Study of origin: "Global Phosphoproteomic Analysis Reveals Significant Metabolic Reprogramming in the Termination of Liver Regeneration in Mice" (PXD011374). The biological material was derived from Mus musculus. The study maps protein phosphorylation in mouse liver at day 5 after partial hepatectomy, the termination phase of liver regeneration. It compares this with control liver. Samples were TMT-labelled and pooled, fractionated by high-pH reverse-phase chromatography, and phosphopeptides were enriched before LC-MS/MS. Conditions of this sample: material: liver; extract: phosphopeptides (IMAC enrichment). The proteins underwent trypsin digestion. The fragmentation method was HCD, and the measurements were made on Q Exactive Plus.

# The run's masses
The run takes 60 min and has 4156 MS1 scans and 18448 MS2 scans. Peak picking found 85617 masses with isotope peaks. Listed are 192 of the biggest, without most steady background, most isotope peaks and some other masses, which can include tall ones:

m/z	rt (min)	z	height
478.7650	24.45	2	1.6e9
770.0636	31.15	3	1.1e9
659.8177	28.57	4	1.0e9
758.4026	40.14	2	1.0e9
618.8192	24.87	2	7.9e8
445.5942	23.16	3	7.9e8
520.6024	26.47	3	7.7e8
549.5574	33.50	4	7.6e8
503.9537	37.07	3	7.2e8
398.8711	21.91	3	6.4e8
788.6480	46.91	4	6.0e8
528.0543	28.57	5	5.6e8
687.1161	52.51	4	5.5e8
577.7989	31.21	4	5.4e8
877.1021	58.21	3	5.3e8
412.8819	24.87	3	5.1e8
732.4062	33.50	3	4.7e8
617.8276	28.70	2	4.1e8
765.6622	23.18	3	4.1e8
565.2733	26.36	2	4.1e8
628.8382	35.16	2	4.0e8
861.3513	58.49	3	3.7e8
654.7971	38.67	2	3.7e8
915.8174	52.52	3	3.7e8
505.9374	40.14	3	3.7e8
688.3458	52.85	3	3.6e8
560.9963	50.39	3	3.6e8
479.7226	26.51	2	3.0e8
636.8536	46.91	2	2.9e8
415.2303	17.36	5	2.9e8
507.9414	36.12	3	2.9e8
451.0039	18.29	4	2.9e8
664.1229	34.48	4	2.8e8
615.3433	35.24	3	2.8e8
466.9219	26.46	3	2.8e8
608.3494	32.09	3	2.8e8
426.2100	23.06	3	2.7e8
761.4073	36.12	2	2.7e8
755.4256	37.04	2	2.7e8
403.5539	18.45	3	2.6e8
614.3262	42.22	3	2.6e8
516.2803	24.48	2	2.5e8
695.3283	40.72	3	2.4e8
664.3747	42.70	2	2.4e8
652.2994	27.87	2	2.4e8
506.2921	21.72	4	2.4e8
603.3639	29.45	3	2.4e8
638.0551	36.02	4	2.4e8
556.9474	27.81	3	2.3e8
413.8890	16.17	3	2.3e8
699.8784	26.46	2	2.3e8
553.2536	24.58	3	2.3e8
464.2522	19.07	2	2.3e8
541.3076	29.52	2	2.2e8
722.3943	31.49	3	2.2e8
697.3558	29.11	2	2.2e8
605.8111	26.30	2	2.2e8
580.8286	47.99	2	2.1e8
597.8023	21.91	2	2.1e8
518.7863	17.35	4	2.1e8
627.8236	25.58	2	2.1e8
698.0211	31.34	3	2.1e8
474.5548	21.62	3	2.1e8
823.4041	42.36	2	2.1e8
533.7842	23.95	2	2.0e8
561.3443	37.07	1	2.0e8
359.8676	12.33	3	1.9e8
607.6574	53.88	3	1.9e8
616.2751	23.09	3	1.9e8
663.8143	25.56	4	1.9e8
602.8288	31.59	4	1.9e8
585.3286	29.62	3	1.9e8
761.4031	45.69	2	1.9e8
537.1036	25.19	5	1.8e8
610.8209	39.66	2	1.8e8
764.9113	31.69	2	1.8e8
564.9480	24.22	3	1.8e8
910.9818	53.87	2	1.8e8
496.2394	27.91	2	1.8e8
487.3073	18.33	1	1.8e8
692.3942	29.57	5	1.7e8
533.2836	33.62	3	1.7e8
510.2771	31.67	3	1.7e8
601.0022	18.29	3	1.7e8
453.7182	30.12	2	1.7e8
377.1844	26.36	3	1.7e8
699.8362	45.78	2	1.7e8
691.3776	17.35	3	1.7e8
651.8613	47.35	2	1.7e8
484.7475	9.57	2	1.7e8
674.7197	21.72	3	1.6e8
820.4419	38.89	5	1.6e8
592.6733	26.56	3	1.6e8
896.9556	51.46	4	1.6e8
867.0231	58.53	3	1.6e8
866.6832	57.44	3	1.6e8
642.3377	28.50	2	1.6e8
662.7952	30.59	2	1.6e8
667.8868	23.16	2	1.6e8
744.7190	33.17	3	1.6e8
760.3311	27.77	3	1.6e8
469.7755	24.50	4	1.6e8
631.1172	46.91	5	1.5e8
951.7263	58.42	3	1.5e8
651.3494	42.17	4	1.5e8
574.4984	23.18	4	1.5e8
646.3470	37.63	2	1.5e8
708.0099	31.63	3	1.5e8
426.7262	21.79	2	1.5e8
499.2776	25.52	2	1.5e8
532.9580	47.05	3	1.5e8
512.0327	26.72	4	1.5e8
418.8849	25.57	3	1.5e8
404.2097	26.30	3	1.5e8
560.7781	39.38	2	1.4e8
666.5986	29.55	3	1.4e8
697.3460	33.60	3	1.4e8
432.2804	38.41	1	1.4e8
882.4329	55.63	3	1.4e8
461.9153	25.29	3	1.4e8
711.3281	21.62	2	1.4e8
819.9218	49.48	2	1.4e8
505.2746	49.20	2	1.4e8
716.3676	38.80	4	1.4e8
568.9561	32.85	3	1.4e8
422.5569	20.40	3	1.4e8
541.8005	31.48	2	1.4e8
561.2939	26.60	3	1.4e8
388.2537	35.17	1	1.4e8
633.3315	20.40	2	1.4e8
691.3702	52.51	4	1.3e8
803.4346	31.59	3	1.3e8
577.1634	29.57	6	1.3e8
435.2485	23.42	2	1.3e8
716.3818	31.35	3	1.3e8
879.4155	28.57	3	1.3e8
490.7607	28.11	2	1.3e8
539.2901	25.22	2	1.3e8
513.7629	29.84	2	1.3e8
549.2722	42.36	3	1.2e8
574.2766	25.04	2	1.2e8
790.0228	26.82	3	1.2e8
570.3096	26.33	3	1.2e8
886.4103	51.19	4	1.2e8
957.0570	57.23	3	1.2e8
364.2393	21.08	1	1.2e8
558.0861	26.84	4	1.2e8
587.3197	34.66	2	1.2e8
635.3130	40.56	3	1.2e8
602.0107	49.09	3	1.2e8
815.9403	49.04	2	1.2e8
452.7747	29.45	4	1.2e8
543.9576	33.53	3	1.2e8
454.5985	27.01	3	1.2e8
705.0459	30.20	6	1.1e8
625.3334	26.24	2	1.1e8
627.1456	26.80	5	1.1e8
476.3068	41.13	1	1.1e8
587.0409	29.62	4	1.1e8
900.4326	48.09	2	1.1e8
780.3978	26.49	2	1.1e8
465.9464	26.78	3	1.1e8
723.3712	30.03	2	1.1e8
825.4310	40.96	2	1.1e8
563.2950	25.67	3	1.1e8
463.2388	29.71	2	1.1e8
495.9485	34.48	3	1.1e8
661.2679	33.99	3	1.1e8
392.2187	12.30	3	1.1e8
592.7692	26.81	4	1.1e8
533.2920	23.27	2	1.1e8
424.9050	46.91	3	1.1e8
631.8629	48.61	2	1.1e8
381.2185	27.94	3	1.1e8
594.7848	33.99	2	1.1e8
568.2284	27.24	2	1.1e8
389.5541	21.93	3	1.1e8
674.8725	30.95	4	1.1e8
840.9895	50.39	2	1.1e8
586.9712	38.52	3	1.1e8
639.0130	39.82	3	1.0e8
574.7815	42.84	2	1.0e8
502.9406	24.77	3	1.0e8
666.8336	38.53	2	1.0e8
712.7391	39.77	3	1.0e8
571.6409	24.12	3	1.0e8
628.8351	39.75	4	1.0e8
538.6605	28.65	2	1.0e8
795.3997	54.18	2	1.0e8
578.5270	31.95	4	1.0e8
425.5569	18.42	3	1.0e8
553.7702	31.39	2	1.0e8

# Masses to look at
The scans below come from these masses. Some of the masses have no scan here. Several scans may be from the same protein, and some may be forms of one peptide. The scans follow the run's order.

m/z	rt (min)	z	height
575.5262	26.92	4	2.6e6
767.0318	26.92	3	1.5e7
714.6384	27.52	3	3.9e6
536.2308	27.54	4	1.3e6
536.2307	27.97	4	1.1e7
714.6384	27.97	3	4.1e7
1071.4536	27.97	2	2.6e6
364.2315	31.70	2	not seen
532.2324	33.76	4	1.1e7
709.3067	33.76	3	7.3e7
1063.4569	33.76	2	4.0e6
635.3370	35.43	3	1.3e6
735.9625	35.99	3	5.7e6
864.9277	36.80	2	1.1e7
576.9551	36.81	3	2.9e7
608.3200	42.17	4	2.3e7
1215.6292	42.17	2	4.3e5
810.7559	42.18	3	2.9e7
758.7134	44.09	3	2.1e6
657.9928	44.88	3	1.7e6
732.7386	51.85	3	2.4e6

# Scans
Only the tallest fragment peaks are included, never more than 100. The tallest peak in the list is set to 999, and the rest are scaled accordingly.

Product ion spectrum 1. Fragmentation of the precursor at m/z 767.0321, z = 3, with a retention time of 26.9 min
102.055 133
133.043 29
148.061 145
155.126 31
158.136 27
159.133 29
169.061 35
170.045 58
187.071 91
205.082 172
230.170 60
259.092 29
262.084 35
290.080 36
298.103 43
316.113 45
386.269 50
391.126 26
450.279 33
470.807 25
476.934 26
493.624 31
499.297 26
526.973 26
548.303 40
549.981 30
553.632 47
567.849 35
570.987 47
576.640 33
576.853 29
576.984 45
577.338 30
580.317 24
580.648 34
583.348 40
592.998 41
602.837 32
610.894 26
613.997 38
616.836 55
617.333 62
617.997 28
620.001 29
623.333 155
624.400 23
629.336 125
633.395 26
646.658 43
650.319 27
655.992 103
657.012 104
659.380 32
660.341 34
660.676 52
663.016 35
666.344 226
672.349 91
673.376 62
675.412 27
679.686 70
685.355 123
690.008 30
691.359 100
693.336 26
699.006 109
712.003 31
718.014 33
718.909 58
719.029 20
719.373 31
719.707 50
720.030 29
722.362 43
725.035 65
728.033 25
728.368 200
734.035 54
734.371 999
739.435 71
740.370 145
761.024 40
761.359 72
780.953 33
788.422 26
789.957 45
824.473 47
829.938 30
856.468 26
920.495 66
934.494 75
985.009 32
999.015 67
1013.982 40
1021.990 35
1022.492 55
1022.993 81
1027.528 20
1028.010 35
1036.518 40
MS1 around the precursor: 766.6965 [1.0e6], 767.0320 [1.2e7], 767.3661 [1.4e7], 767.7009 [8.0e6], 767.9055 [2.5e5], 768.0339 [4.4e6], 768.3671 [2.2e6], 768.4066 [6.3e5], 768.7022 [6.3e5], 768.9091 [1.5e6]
Peptide: (tmt)-RQS(ph)K(tmt)GHLTETC(cam)EEGE
Probability correct: 99%
Other possibilities: none
Assignments: 102.055 is imm E, 133.043 is imm C(cam), 148.061 is y1, 187.071 is y2-H2O, 205.082 is y2, 230.170 is intact tag, 316.113 is y3-H2O, 386.269 is b1, 391.126 is int(ETC(cam)), 470.807 is b4-H3PO4++, 548.303 is b5++, 567.849 is b6-H3PO4++, 583.348 is b3-H3PO4, 616.836 is b6++, 617.333 is b6++ isotope, 673.376 is b7++, 734.371 is p-H3PO4+++, 739.435 is b9-H3PO4++, 761.024 is p-H2O+++, 761.359 is p-NH3+++, 788.422 is b9++, 789.957 is b10-H3PO4++, 829.938 is b10-H2O++, 934.494 is b12-H3PO4++, 999.015 is b13-H3PO4++, 1027.528 is b14-H3PO4++

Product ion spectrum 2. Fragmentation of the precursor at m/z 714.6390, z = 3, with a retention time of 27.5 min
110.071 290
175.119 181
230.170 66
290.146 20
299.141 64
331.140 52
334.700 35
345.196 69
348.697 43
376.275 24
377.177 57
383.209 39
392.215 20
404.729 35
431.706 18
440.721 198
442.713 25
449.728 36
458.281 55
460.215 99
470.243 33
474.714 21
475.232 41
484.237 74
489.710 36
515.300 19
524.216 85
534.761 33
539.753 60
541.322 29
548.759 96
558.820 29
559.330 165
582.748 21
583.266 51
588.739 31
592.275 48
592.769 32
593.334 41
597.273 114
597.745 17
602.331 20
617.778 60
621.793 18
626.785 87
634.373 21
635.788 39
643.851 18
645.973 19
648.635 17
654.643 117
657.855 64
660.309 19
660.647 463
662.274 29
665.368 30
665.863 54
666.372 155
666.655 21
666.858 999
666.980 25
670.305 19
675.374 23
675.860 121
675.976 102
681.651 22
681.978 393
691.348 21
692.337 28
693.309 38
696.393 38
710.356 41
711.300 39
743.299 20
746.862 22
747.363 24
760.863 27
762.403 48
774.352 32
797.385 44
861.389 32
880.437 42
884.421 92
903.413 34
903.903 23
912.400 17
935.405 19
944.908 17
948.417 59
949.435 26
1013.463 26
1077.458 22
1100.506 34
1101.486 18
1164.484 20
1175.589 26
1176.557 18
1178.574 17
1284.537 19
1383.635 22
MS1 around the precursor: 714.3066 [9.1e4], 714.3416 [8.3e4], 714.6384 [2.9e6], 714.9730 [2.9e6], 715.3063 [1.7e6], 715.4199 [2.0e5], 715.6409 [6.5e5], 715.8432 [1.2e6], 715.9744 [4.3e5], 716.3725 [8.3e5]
Peptide: (tmt)-DLTHS(ph)DSESSLHM(ox)SDR
Probability correct: 99%
Other possibilities: none
Assignments: 110.071 is imm H, 175.119 is y1, 230.170 is intact tag, 290.146 is y2, 299.141 is y5-CH4SO++, 331.140 is y5++, 345.196 is b1, 348.697 is b4++, 377.177 is y3, 383.209 is b5-H3PO4++, 440.721 is b6-H3PO4++, 442.713 is y8-CH4SO++, 458.281 is b2, 460.215 is y4-CH4SO, 474.714 is y8++, 484.237 is b7-H3PO4++, 489.710 is b6++, 524.216 is y4, 541.322 is b3-H2O, 548.759 is b8-H3PO4++, 559.330 is b3, 582.748 is y10++, 588.739 is b8-H2O++, 592.275 is b9-H3PO4++, 597.273 is y5-CH4SO, 597.745 is b8++, 635.788 is b10-H3PO4++, 681.978 is p-H3PO4+++, 692.337 is b11-H3PO4++, 693.309 is p-CH4SO+++, 696.393 is b4, 710.356 is y6-CH4SO, 743.299 is y13-H3PO4++, 760.863 is b12-H3PO4++, 774.352 is y6, 797.385 is y7-CH4SO, 861.389 is y7, 880.437 is b6-H3PO4, 884.421 is y8-CH4SO, 935.405 is b15-H3PO4++, 948.417 is y8, 1013.463 is y9-CH4SO, 1077.458 is y9, 1164.484 is y10

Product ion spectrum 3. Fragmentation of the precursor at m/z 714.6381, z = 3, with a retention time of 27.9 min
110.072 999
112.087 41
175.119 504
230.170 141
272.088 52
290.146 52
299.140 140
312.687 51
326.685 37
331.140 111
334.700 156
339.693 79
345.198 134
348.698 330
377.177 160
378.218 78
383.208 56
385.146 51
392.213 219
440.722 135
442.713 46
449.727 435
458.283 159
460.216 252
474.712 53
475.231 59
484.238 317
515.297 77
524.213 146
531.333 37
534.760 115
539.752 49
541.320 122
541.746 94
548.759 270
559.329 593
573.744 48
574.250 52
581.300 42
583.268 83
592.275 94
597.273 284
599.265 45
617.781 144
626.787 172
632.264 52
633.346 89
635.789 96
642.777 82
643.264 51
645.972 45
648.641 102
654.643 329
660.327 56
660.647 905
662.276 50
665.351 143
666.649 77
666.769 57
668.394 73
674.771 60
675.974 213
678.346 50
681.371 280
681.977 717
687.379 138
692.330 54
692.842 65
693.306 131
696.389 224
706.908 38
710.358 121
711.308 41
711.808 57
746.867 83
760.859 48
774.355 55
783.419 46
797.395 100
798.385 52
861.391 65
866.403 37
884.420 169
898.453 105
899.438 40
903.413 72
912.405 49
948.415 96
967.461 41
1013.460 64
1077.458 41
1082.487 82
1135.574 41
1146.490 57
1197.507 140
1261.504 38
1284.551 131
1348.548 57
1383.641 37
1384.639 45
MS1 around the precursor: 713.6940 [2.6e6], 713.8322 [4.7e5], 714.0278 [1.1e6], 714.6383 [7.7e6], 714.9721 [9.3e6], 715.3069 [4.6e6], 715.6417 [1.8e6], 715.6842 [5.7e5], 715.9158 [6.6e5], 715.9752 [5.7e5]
Same precursor as scan 2 and at about the same time. A modification may sit on another residue here, which would move the fragments between the two sites. The peaks in common include that scan's y3, y4, y5++, y6, y7, y8, y8++ and y9.
Peptide: (tmt)-DLTHSDS(ph)ESSLHM(ox)SDR
Probability correct: 99%
Other possibilities: none
Assignments: 110.072 is imm H, 112.087 is imm R-NH3, 175.119 is y1, 230.170 is intact tag, 290.146 is y2, 299.140 is y5-CH4SO++, 331.140 is y5++, 339.693 is b4-H2O++, 345.198 is b1, 348.698 is b4++, 377.177 is y3, 383.208 is b5-H2O++, 392.213 is b5++, 440.722 is b6-H2O++, 442.713 is y8-CH4SO++, 449.727 is b6++, 458.283 is b2, 460.216 is y4-CH4SO, 474.712 is y8++, 484.238 is b7-H3PO4++, 524.213 is y4, 531.333 is a3, 541.320 is b3-H2O, 548.759 is b8-H3PO4++, 559.329 is b3, 573.744 is y10-H3PO4++, 574.250 is y10-H3PO4++ isotope, 592.275 is b9-H3PO4++, 597.273 is y5-CH4SO, 632.264 is b9-H2O++, 635.789 is b10-H3PO4++, 643.264 is y5-H2O, 668.394 is a4, 674.771 is y12-H3PO4++, 681.977 is p-H3PO4+++, 692.330 is b11-H3PO4++, 693.306 is p-CH4SO+++, 696.389 is b4, 710.358 is y6-CH4SO, 760.859 is b12-H3PO4++, 774.355 is y6, 783.419 is b5, 797.395 is y7-CH4SO, 861.391 is y7, 884.420 is y8-CH4SO, 898.453 is b6, 948.415 is y8, 967.461 is b7-H3PO4, 1013.460 is y9-CH4SO, 1077.458 is y9, 1146.490 is y10-H3PO4, 1261.504 is y11-H3PO4, 1348.548 is y12-H3PO4

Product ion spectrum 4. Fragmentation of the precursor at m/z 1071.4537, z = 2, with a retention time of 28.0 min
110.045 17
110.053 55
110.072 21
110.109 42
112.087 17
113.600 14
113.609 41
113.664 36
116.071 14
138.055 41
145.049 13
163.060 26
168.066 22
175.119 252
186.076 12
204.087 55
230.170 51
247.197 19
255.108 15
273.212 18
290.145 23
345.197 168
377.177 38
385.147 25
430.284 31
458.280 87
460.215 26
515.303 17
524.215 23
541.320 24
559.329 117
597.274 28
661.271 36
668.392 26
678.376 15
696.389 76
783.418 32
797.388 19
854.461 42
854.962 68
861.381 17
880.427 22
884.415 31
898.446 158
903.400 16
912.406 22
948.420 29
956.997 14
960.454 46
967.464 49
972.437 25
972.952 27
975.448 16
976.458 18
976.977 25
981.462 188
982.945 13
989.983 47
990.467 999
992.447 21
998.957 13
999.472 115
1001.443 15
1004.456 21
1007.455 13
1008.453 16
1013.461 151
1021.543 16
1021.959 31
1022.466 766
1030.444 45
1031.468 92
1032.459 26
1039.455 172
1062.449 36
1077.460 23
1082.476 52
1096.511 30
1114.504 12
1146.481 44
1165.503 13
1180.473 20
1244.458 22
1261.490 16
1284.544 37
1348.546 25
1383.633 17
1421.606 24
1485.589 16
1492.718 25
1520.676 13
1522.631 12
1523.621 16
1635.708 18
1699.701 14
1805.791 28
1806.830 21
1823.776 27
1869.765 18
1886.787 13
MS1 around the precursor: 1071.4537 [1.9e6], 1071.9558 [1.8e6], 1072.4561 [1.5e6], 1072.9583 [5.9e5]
Same neutral mass as scan 3, in a different charge state and at about the same time. Shared peaks include that scan's b6, y1, y2, y3, y4, y7, y8 and y9.
Peptide: (tmt)-DLTHSDS(ph)ESSLHM(ox)SDR
Probability correct: 99%
Other possibilities: none
Assignments: 110.072 is imm H, 112.087 is imm R-NH3, 175.119 is y1, 230.170 is intact tag, 290.145 is y2, 345.197 is b1, 377.177 is y3, 430.284 is a2, 458.280 is b2, 460.215 is y4-CH4SO, 524.215 is y4, 541.320 is b3-H2O, 559.329 is b3, 597.274 is y5-CH4SO, 661.271 is y5, 668.392 is a4, 678.376 is b4-H2O, 696.389 is b4, 783.418 is b5, 797.388 is y7-CH4SO, 861.381 is y7, 880.427 is b6-H2O, 884.415 is y8-CH4SO, 898.446 is b6, 948.420 is y8, 967.464 is b7-H3PO4, 1013.461 is y9-CH4SO, 1022.466 is p-H3PO4++, 1039.455 is p-CH4SO++, 1062.449 is p-H2O++, 1077.460 is y9, 1096.511 is b8-H3PO4, 1146.481 is y10-H3PO4, 1244.458 is y10, 1348.546 is y12-H3PO4, 1485.589 is y13-H3PO4

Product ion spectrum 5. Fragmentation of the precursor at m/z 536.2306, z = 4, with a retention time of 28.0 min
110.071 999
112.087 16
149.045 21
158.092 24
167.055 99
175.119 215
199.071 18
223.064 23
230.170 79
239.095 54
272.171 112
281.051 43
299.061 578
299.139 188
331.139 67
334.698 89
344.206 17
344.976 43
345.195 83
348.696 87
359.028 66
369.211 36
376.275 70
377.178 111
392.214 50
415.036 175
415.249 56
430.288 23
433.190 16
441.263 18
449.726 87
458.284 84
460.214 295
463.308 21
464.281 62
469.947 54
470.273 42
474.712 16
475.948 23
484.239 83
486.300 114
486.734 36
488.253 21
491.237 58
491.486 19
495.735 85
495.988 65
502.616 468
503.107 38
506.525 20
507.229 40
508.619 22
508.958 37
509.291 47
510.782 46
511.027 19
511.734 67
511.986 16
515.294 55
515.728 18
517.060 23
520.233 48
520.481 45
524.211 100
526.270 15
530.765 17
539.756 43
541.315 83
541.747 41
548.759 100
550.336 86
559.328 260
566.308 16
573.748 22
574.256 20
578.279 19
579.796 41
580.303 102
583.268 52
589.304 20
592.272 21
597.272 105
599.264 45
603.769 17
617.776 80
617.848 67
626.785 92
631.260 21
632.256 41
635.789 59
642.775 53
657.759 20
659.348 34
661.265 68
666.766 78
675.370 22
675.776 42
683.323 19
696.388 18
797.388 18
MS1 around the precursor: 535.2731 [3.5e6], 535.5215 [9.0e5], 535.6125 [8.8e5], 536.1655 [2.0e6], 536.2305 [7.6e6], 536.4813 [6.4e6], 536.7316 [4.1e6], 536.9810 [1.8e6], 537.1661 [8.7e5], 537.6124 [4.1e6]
The same neutral mass as scan 4, in a different charge state and at about the same time. The peaks in common include that scan's b1, b2, b3, b4, y1, y3, y4 and y5.
Peptide: (tmt)-DLTHSDS(ph)ESSLHM(ox)SDR
Probability correct: 98%
Other possibilities: none
Assignments: 110.071 is imm H, 112.087 is imm R-NH3, 158.092 is y1-NH3, 175.119 is y1, 230.170 is intact tag, 299.139 is y5-CH4SO++, 331.139 is y5++, 345.195 is b1, 348.696 is b4++, 377.178 is y3, 392.214 is b5++, 430.288 is a2, 449.726 is b6++, 458.284 is b2, 460.214 is y4-CH4SO, 474.712 is y8++, 484.239 is b7-H3PO4++, 511.734 is p-H3PO4++++, 511.986 is p-H3PO4++++ isotope, 520.233 is p-CH4SO++++, 520.481 is p-CH4SO++++ isotope, 524.211 is y4, 541.315 is b3-H2O, 548.759 is b8-H3PO4++, 559.328 is b3, 573.748 is y10-H3PO4++, 592.272 is b9-H3PO4++, 597.272 is y5-CH4SO, 631.260 is y11-H3PO4++, 632.256 is b9-H2O++, 635.789 is b10-H3PO4++, 661.265 is y5, 675.776 is b10-H2O++, 696.388 is b4, 797.388 is y7-CH4SO

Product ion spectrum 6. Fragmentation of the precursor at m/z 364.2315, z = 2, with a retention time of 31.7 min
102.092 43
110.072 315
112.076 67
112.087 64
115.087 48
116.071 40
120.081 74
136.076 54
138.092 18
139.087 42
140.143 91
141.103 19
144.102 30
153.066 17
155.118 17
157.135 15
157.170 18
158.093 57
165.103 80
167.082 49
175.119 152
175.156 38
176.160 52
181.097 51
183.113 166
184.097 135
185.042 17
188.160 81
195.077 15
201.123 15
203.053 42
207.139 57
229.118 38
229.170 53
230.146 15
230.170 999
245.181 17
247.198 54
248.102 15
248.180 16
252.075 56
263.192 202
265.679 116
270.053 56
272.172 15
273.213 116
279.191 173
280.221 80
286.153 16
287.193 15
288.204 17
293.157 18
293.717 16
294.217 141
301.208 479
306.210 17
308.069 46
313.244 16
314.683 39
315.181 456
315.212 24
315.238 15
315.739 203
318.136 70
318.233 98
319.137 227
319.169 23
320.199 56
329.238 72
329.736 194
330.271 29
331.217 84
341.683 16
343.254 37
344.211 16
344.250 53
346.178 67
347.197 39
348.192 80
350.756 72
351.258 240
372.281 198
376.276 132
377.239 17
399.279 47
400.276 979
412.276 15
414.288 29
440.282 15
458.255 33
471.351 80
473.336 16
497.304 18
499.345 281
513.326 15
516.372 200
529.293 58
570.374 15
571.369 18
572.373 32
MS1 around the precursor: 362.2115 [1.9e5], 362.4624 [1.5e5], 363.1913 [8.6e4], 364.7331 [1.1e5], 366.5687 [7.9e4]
Peptide: no confident match

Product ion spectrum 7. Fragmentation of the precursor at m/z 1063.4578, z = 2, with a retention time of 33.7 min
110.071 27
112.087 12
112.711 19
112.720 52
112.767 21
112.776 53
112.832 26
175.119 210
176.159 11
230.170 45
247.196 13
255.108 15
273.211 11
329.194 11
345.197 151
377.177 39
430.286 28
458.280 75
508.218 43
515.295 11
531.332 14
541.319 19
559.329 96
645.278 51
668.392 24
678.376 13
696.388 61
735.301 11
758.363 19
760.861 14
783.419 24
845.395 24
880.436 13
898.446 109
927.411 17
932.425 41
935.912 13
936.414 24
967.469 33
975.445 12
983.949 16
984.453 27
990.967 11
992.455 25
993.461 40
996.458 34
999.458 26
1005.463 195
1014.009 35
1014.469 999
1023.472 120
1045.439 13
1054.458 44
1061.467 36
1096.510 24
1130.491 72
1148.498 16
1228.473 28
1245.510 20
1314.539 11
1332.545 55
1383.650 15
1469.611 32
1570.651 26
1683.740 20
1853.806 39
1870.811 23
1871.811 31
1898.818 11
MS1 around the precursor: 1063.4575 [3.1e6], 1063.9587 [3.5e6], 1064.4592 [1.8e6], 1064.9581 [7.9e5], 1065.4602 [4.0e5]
Compared with scan 3, this peptide measures about 15.99 Da lighter. Shared peaks include that scan's b1, b2, b3, b4, b5, b6, y1 and y3. Moved by the same mass: scan 3's y4 to 508.218, y6 to 758.363, y7 to 845.395, y8 to 932.425, y9 to 1061.467.
Peptide: (tmt)-DLTHSDS(ph)ESSLHMSDR
Probability correct: 99%
Other possibilities: none
Assignments: 110.071 is imm H, 112.087 is imm R-NH3, 175.119 is y1, 230.170 is intact tag, 345.197 is b1, 377.177 is y3, 430.286 is a2, 458.280 is b2, 508.218 is y4, 531.332 is a3, 541.319 is b3-H2O, 559.329 is b3, 645.278 is y5, 668.392 is a4, 678.376 is b4-H2O, 696.388 is b4, 735.301 is y13-H3PO4++, 758.363 is y6, 760.861 is b12-H3PO4++, 783.419 is b5, 845.395 is y7, 880.436 is b6-H2O, 898.446 is b6, 927.411 is b15-H3PO4++, 932.425 is y8, 967.469 is b7-H3PO4, 1014.469 is p-H3PO4++, 1054.458 is p-H2O++, 1061.467 is y9, 1096.510 is b8-H3PO4, 1130.491 is y10-H3PO4, 1228.473 is y10, 1245.510 is y11-H3PO4, 1332.545 is y12-H3PO4, 1383.650 is b11-H3PO4, 1469.611 is y13-H3PO4, 1570.651 is y14-H3PO4, 1683.740 is y15-H3PO4, 1853.806 is b15-H3PO4

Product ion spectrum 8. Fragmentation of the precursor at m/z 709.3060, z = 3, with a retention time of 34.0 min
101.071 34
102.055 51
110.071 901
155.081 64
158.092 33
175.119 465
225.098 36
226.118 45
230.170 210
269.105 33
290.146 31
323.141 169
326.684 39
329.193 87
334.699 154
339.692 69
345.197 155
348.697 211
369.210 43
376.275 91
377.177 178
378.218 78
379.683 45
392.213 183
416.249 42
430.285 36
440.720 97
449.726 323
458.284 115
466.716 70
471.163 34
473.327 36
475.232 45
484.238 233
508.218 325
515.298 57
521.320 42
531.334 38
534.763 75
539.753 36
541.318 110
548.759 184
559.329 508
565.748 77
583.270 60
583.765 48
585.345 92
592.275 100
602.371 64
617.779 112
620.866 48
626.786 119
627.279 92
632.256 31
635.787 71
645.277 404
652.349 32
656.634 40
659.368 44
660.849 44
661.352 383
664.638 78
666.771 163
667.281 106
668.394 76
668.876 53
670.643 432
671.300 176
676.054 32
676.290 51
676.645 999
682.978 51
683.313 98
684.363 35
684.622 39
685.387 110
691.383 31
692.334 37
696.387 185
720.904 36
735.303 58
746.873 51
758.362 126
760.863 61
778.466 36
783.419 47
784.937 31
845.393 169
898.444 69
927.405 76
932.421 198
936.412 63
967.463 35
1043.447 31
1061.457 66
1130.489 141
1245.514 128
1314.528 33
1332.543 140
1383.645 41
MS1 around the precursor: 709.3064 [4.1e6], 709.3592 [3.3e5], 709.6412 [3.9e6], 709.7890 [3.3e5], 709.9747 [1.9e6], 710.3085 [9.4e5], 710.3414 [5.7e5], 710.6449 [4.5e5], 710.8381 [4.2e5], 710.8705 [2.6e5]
The same neutral mass as scan 7, in a different charge state and at about the same time. Shared peaks include that scan's y1, y3, y4, y5, y6, y7, y8 and y9.
Peptide: (tmt)-DLTHSDS(ph)ESSLHMSDR
Probability correct: 99%
Other possibilities: none
Assignments: 102.055 is imm E, 110.071 is imm H, 158.092 is y1-NH3, 175.119 is y1, 225.098 is int(HS), 230.170 is intact tag, 269.105 is int(HM), 290.146 is y2, 323.141 is y5++, 339.692 is b4-H2O++, 345.197 is b1, 348.697 is b4++, 377.177 is y3, 379.683 is y6++, 392.213 is b5++, 430.285 is a2, 440.720 is b6-H2O++, 449.726 is b6++, 458.284 is b2, 466.716 is y8++, 471.163 is int(HMSD), 484.238 is b7-H3PO4++, 508.218 is y4, 531.334 is a3, 541.318 is b3-H2O, 548.759 is b8-H3PO4++, 559.329 is b3, 565.748 is y10-H3PO4++, 592.275 is b9-H3PO4++, 632.256 is b9-H2O++, 635.787 is b10-H3PO4++, 645.277 is y5, 666.771 is y12-H3PO4++, 668.394 is a4, 676.645 is p-H3PO4+++, 692.334 is b11-H3PO4++, 696.387 is b4, 735.303 is y13-H3PO4++, 758.362 is y6, 760.863 is b12-H3PO4++, 783.419 is b5, 845.393 is y7, 898.444 is b6, 927.405 is b15-H3PO4++, 932.421 is y8, 967.463 is b7-H3PO4, 1043.447 is y9-H2O, 1061.457 is y9, 1130.489 is y10-H3PO4, 1245.514 is y11-H3PO4, 1332.543 is y12-H3PO4

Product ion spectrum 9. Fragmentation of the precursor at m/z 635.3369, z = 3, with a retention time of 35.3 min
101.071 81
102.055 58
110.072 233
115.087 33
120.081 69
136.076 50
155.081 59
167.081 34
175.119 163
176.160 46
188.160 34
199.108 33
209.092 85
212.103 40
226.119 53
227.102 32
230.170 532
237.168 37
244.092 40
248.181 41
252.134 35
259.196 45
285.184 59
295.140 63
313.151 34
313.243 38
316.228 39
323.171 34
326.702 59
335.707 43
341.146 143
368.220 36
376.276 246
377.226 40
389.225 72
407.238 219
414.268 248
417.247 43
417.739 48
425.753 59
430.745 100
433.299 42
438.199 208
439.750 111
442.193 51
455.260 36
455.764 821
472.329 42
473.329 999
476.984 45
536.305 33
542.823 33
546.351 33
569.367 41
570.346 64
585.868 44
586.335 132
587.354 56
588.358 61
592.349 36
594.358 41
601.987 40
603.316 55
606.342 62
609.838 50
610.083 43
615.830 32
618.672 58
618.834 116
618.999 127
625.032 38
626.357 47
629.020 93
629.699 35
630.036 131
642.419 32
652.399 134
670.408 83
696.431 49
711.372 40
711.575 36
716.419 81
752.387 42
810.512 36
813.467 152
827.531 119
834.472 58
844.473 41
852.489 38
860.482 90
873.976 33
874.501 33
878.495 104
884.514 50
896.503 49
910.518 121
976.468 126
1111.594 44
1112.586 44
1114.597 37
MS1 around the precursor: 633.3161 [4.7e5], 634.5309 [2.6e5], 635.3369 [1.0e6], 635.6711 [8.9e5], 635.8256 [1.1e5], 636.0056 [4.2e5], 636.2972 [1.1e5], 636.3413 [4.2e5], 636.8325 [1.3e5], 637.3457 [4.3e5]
Peptide: (ac)-TT(ph)PNK(tmt)TPPGADPK(tmt)
Probability correct: 85%
Other possibilities: (ac)-T(ph)TPNK(tmt)TPPGADPK(tmt) (confidence 10%)
Positional isomers that this scan does not fully resolve.
Assignments (best match): 226.119 is int(PGA), 227.102 is b2-H3PO4, 230.170 is intact tag, 237.168 is y2++, 244.092 is int(GAD), 252.134 is int(PPG), 323.171 is int(PPGA), 341.146 is int(PGAD), 376.276 is y1, 407.238 is y6++, 438.199 is b4-H3PO4, 455.764 is y7++, 473.329 is y2, 570.346 is y3-H2O, 588.358 is y3, 609.838 is b10-H3PO4++, 670.408 is int(PNK(tmt)T), 716.419 is y5, 813.467 is y6, 896.503 is b6-H3PO4, 910.518 is y7, 976.468 is b6-H2O

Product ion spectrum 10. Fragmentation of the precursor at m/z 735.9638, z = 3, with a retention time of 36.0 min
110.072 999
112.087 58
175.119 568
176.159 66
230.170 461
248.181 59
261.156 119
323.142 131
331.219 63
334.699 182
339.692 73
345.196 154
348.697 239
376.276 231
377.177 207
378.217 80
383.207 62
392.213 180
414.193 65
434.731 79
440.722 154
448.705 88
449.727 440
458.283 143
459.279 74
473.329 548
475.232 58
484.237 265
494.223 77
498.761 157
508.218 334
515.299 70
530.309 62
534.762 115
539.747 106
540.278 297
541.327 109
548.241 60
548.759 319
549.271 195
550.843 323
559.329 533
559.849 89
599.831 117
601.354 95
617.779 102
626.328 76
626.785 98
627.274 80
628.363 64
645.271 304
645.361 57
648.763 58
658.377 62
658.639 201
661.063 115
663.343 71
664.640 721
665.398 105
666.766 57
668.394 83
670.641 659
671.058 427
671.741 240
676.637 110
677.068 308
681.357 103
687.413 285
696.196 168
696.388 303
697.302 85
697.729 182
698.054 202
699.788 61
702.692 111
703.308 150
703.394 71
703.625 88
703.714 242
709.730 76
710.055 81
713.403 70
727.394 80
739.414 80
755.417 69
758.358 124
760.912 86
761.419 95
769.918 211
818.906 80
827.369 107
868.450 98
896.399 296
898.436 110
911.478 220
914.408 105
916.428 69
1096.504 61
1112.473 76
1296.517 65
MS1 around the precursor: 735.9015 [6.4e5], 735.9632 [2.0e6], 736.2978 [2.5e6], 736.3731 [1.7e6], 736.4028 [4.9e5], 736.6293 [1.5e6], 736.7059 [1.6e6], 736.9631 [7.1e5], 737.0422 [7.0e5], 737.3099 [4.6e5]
Against scan 7, this peptide measures about 79.97 Da heavier. The peaks in common include that scan's b2, b3, b4, y1, y3, y4, y5 and y6.
Peptide: (tmt)-DLTHSDS(ph)ESS(ph)LHMSDR
Probability correct: 75%
Other possibilities: (tmt)-DLTHS(ph)DSESS(ph)LHMSDR (confidence 20%)
Positional isomers that this scan does not fully resolve.
Assignments (best match): 110.072 is imm H, 112.087 is imm R-NH3, 175.119 is y1, 230.170 is intact tag, 323.142 is y5++, 339.692 is b4-H2O++, 345.196 is b1, 348.697 is b4++, 377.177 is y3, 383.207 is b5-H2O++, 392.213 is b5++, 414.193 is y7-H3PO4++, 440.722 is b6-H2O++, 449.727 is b6++, 458.283 is b2, 484.237 is b7-H3PO4++, 508.218 is y4, 548.759 is b8-H3PO4++, 559.329 is b3, 645.271 is y5, 668.394 is a4, 696.388 is b4, 703.308 is p-H3PO4+++, 703.714 is y11-NH3++, 758.358 is y6, 914.408 is y8-H3PO4, 1096.504 is b8-H3PO4

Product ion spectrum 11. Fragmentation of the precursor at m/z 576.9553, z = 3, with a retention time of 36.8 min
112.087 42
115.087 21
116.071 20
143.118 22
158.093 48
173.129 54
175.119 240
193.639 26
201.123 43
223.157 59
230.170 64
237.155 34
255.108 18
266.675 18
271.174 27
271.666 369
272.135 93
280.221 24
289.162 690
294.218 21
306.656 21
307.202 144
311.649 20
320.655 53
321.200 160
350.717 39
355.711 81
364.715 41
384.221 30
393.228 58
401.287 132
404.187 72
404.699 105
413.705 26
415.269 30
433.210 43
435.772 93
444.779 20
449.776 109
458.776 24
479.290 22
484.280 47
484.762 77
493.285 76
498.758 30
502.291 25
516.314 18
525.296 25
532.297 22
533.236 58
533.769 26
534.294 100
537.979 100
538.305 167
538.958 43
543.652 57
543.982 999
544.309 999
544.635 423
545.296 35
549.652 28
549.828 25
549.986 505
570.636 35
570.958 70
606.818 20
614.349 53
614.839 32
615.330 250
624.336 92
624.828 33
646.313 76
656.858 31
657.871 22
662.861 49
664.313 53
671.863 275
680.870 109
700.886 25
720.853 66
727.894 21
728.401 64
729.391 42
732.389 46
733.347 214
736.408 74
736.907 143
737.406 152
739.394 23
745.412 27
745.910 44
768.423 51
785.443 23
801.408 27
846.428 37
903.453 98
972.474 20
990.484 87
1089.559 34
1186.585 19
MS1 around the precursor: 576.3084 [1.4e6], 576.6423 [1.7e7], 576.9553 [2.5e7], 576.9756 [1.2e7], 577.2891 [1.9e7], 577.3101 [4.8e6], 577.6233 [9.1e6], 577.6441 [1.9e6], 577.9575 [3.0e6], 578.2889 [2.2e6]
Peptide: (tmt)-RSS(ph)VSGISLEDNR
Probability correct: 90%
Other possibilities: (tmt)-RS(ph)SVSGISLEDNR (confidence 5%)
Positional isomers that this scan does not fully resolve.
Assignments (best match): 112.087 is imm R-NH3, 158.093 is y1-NH3, 175.119 is y1, 193.639 is b1++, 230.170 is intact tag, 237.155 is b2++, 271.666 is b3-H3PO4++, 272.135 is y2-NH3, 289.162 is y2, 311.649 is b3-H2O++, 320.655 is b3++, 321.200 is b4-H3PO4++, 364.715 is b5-H3PO4++, 393.228 is b6-H3PO4++, 404.187 is y3, 404.699 is b5-H2O++, 413.705 is b5++, 433.210 is b6-H2O++, 493.285 is b8-H3PO4++, 498.758 is b7++, 533.236 is y4, 549.828 is b9-H3PO4++, 614.349 is b10-H3PO4++, 646.313 is y5, 671.863 is b11-H3PO4++, 720.853 is b11++, 733.347 is y6, 785.443 is b6-H3PO4, 846.428 is y7, 903.453 is y8, 972.474 is y9-H2O, 990.484 is y9, 1089.559 is y10

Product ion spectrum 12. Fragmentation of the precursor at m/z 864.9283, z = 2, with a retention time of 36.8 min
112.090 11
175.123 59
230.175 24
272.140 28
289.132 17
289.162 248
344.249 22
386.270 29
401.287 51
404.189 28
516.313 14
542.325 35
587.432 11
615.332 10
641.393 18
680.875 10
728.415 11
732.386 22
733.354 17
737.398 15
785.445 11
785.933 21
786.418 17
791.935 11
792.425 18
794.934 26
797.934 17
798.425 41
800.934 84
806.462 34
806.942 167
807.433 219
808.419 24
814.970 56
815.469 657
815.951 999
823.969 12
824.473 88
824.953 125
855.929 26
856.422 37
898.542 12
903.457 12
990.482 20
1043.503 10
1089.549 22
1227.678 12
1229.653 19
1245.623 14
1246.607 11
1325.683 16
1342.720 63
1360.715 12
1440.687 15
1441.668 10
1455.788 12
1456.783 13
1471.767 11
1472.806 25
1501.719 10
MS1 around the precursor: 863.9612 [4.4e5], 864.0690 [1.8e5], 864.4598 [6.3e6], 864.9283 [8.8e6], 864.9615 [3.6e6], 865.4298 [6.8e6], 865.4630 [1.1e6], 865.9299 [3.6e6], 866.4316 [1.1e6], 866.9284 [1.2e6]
Peptide: (tmt)-RSS(ph)VSGISLEDNR
Probability correct: 50%
Other possibilities: (tmt)-RS(ph)SVSGISLEDNR (confidence 50%)
Positional isomers that this scan does not fully resolve.
Assignments (best match): 272.140 is y2-NH3, 289.162 is y2, 386.270 is b1, 404.189 is y3, 542.325 is b3-H3PO4, 641.393 is b4-H3PO4, 728.415 is b5-H3PO4, 733.354 is y6, 785.445 is b6-H3PO4, 815.951 is p-H3PO4++, 855.929 is p-H2O++, 856.422 is p-NH3++, 898.542 is b7-H3PO4, 903.457 is y8, 990.482 is y9, 1089.549 is y10, 1227.678 is b10-H3PO4, 1245.623 is y12-H3PO4, 1325.683 is b10, 1342.720 is b11-H3PO4, 1440.687 is b11, 1456.783 is b12-H3PO4

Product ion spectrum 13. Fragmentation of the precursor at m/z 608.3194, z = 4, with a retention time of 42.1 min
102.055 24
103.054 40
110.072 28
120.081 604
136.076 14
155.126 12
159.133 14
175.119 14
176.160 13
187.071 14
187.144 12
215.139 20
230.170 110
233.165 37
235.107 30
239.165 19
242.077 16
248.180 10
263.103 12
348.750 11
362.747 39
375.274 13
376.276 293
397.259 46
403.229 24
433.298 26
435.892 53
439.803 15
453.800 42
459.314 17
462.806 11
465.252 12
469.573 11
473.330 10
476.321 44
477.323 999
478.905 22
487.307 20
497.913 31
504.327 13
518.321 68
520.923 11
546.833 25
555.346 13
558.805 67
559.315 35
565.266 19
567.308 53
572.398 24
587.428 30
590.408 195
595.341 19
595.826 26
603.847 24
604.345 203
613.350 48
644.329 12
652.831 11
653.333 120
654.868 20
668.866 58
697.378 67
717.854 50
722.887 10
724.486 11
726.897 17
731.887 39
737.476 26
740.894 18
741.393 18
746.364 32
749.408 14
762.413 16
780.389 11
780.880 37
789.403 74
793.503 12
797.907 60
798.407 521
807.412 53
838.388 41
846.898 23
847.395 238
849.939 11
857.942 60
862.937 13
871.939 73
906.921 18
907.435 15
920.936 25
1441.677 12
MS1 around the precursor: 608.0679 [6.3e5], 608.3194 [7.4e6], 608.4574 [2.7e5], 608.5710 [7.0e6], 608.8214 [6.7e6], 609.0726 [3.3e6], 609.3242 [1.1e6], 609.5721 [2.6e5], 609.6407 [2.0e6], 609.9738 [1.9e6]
Peptide: (tmt)-K(tmt)HS(ph)LEGDEGSDFITK(tmt)
Probability correct: 99%
Other possibilities: none
Assignments: 102.055 is imm E, 110.072 is imm H, 120.081 is imm F, 187.071 is int(EG), 187.144 is int(IT-CO), 215.139 is int(IT), 230.170 is intact tag, 235.107 is int(DF-CO), 239.165 is y2++, 263.103 is int(DF), 362.747 is b2++, 376.276 is y1, 397.259 is b3-H3PO4++, 435.892 is b7+++, 453.800 is b4-H3PO4++, 459.314 is y2-H2O, 477.323 is y2, 478.905 is b8+++, 497.913 is b9+++, 518.321 is b5-H3PO4++, 546.833 is b6-H3PO4++, 565.266 is b11+++, 567.308 is b5++, 572.398 is y3-H2O, 587.428 is b1, 590.408 is y3, 595.826 is b6++, 604.345 is b7-H3PO4++, 644.329 is b7-H2O++, 653.333 is b7++, 668.866 is b8-H3PO4++, 697.378 is b9-H3PO4++, 717.854 is b8++, 724.486 is b2, 737.476 is y4, 740.894 is b10-H3PO4++, 741.393 is b10-H3PO4++ isotope, 746.364 is b9++, 780.880 is b10-H2O++, 793.503 is b3-H3PO4, 798.407 is b11-H3PO4++, 838.388 is b11-H2O++, 847.395 is b11++, 871.939 is b12-H3PO4++, 920.936 is b12++

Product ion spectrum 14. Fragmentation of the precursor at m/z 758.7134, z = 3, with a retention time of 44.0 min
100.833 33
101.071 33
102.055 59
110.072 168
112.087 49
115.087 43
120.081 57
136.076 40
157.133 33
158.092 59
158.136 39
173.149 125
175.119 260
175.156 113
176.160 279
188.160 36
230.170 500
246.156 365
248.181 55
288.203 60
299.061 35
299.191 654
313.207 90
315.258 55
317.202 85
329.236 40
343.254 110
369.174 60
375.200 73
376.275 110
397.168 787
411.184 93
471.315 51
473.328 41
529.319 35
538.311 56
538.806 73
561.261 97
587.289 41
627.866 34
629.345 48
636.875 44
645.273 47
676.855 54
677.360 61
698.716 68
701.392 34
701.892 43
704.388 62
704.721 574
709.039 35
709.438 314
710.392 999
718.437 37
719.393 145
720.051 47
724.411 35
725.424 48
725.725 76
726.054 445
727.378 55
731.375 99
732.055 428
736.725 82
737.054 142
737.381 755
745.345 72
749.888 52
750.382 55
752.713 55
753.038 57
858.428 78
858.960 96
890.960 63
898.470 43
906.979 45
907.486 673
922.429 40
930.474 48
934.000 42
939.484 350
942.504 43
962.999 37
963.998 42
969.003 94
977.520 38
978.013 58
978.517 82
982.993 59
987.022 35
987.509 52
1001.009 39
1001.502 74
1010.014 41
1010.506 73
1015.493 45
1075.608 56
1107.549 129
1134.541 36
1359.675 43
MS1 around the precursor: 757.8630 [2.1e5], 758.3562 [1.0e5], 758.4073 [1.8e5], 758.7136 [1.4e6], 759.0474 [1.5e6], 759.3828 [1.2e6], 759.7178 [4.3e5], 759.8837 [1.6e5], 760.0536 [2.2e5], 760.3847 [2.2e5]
Peptide: (tmt)-S(ph)PPQK(tmt)FEIGTM(ox)EEAR
Probability correct: 99%
Other possibilities: none
Assignments: 101.071 is imm Q, 102.055 is imm E, 112.087 is imm R-NH3, 120.081 is imm F, 158.092 is y1-NH3, 175.119 is y1, 230.170 is intact tag, 246.156 is y2, 369.174 is a1, 375.200 is y3, 397.168 is b1, 627.866 is b7-H3PO4++, 676.855 is b7++, 677.360 is b7++ isotope, 726.054 is p-H3PO4+++, 737.381 is p-CH4SO+++, 745.345 is y7-CH4SO, 752.713 is p-H2O+++, 753.038 is p-NH3+++, 858.428 is y8-CH4SO, 858.960 is y13-CH4SO++, 890.960 is y13++, 907.486 is y14-CH4SO++, 922.429 is y8, 930.474 is y14-H2O++, 939.484 is y14++, 1134.541 is y10-CH4SO

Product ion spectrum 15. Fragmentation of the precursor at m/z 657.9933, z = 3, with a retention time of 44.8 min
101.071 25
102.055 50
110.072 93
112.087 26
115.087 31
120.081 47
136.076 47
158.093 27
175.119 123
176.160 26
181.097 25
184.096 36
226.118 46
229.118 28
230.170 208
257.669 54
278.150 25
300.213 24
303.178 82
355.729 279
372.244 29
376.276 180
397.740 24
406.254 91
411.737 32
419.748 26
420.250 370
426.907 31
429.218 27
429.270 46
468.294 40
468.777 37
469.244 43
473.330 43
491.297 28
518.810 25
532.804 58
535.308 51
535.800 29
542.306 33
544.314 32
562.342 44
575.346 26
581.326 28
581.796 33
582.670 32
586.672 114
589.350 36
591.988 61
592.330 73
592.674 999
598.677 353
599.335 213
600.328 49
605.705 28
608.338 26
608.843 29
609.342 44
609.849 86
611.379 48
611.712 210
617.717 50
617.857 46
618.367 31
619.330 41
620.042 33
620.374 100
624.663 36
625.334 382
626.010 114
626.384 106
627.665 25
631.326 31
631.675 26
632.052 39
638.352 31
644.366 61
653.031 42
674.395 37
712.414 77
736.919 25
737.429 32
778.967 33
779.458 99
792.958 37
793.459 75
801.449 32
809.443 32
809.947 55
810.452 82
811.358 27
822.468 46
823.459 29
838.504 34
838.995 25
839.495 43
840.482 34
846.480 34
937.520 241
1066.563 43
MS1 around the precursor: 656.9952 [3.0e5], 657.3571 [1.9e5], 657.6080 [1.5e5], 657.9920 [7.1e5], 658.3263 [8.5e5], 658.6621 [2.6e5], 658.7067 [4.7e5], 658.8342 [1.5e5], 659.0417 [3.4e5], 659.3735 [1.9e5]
Peptide: (tmt)-QRLT(ph)EPQLGLGS(ph)QR
Probability correct: 99%
Other possibilities: none
Assignments: 101.071 is imm Q, 102.055 is imm E, 112.087 is imm R-NH3, 158.093 is y1-NH3, 175.119 is y1, 230.170 is intact tag, 257.669 is b2++, 303.178 is y2, 355.729 is b4-H3PO4++, 420.250 is b5-H3PO4++, 429.218 is y4-H3PO4, 468.777 is b6-H3PO4++, 469.244 is b5++, 532.804 is b7-H3PO4++, 542.306 is y5-H3PO4, 581.796 is b7++, 589.350 is b8-H3PO4++, 617.857 is b9-H3PO4++, 625.334 is p-H3PO4+++, 674.395 is b10-H3PO4++, 712.414 is y7-H3PO4, 839.495 is b5-H3PO4, 937.520 is y9-H3PO4, 1066.563 is y10-H3PO4

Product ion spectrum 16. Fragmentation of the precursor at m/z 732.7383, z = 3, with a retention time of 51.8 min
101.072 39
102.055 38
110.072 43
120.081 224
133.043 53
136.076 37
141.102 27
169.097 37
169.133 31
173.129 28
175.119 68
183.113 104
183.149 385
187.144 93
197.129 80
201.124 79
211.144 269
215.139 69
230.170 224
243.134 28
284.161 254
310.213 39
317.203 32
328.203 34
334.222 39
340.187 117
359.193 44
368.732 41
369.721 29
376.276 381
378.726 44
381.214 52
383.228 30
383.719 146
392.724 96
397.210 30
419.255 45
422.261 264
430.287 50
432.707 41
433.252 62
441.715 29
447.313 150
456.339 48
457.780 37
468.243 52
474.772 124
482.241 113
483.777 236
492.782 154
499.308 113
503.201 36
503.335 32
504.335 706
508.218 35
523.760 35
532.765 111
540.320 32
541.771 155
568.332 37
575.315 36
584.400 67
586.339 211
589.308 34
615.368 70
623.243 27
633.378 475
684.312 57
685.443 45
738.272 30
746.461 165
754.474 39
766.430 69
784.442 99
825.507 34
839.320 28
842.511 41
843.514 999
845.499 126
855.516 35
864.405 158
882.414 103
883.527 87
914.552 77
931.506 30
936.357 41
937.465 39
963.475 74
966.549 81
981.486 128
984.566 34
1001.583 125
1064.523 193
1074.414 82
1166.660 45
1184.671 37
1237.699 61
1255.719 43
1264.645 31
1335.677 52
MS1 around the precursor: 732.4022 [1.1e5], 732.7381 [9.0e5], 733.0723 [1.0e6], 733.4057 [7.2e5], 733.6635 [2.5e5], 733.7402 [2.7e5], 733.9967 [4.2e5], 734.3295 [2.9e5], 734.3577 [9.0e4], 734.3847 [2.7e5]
Peptide: (tmt)-SLSS(ph)PTVTLSAPLEGAK(tmt)
Probability correct: 55%
Other possibilities: (tmt)-SLS(ph)SPTVTLSAPLEGAK(tmt) (confidence 45%)
Positional isomers that this scan does not fully resolve.
Assignments (best match): 102.055 is imm E, 141.102 is int(AP-CO), 169.097 is int(AP), 173.129 is int(LS-CO), 183.113 is int(LS-H2O), 183.149 is int(PL-CO), 187.144 is int(TL-CO), 197.129 is int(TL-H2O), 201.124 is int(LS), 211.144 is int(PL), 215.139 is int(TL), 230.170 is intact tag, 243.134 is int(LE), 317.203 is b1, 340.187 is int(PLE), 376.276 is y1, 397.210 is int(PLEG), 422.261 is y6++, 430.287 is b2, 447.313 is y2, 457.780 is y7++, 468.243 is int(PLEGA), 492.782 is y8-NH3++, 499.308 is b3-H2O, 504.335 is y3, 586.339 is b4-H3PO4, 615.368 is y4-H2O, 633.378 is y4, 684.312 is b4, 746.461 is y5, 784.442 is b6-H3PO4, 825.507 is y6-H2O, 843.514 is y6, 864.405 is b6-H2O, 882.414 is b6, 914.552 is y7, 931.506 is y16-H2O++, 963.475 is b7-H2O, 981.486 is b7, 984.566 is b8-H3PO4, 1001.583 is y8, 1064.523 is b8-H2O, 1184.671 is b10-H3PO4, 1255.719 is b11-H3PO4, 1264.645 is b10-H2O, 1335.677 is b11-H2O

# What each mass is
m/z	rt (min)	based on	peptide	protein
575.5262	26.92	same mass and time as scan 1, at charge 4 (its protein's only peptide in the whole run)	(tmt)-RQS(ph)K(tmt)GHLTETC(cam)EEGE	Tdrp (rests on one peptide)
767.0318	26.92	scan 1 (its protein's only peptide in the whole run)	(tmt)-RQS(ph)K(tmt)GHLTETC(cam)EEGE	Tdrp (rests on one peptide)
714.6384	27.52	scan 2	(tmt)-DLTHS(ph)DSESSLHM(ox)SDR	Stim1
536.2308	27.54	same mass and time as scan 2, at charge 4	(tmt)-DLTHS(ph)DSESSLHM(ox)SDR	Stim1
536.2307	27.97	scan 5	(tmt)-DLTHSDS(ph)ESSLHM(ox)SDR	Stim1
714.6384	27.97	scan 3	(tmt)-DLTHSDS(ph)ESSLHM(ox)SDR	Stim1
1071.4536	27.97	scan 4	(tmt)-DLTHSDS(ph)ESSLHM(ox)SDR	Stim1
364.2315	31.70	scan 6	unknown	-
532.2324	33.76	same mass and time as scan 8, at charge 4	(tmt)-DLTHSDS(ph)ESSLHMSDR	Stim1
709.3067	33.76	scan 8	(tmt)-DLTHSDS(ph)ESSLHMSDR	Stim1
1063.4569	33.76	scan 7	(tmt)-DLTHSDS(ph)ESSLHMSDR	Stim1
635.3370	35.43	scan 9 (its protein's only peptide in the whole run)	(ac)-TT(ph)PNK(tmt)TPPGADPK(tmt) (site uncertain)	Anapc10 (rests on one peptide)
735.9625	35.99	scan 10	(tmt)-DLTHSDS(ph)ESS(ph)LHMSDR (site uncertain)	Stim1
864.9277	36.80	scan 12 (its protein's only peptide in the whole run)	(tmt)-RSS(ph)VSGISLEDNR (site uncertain)	Pdlim4 (rests on one peptide)
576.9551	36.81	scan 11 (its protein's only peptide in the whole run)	(tmt)-RSS(ph)VSGISLEDNR (site uncertain)	Pdlim4 (rests on one peptide)
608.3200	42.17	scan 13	(tmt)-K(tmt)HS(ph)LEGDEGSDFITK(tmt)	Txlng
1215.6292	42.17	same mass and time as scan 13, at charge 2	(tmt)-K(tmt)HS(ph)LEGDEGSDFITK(tmt)	Txlng
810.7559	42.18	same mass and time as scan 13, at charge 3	(tmt)-K(tmt)HS(ph)LEGDEGSDFITK(tmt)	Txlng
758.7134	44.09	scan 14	(tmt)-S(ph)PPQK(tmt)FEIGTM(ox)EEAR	Txlng
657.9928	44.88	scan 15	(tmt)-QRLT(ph)EPQLGLGS(ph)QR	Stim1
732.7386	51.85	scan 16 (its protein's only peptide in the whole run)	(tmt)-SLSS(ph)PTVTLSAPLEGAK(tmt) (site uncertain)	Nedd4l (rests on one peptide)

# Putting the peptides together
- Scans 2, 3, 4, 5, 7, 8, 10 and 15: 2 peptides of Stromal interaction molecule 1 (Stim1, P70302). These scans cover residues 501-530 of its 685 residues.
- Scans 13 and 14: 2 peptides of Gamma-taxilin (Txlng, Q8BHN1). These scans cover residues 30-44 and 77-91 of its 524 residues.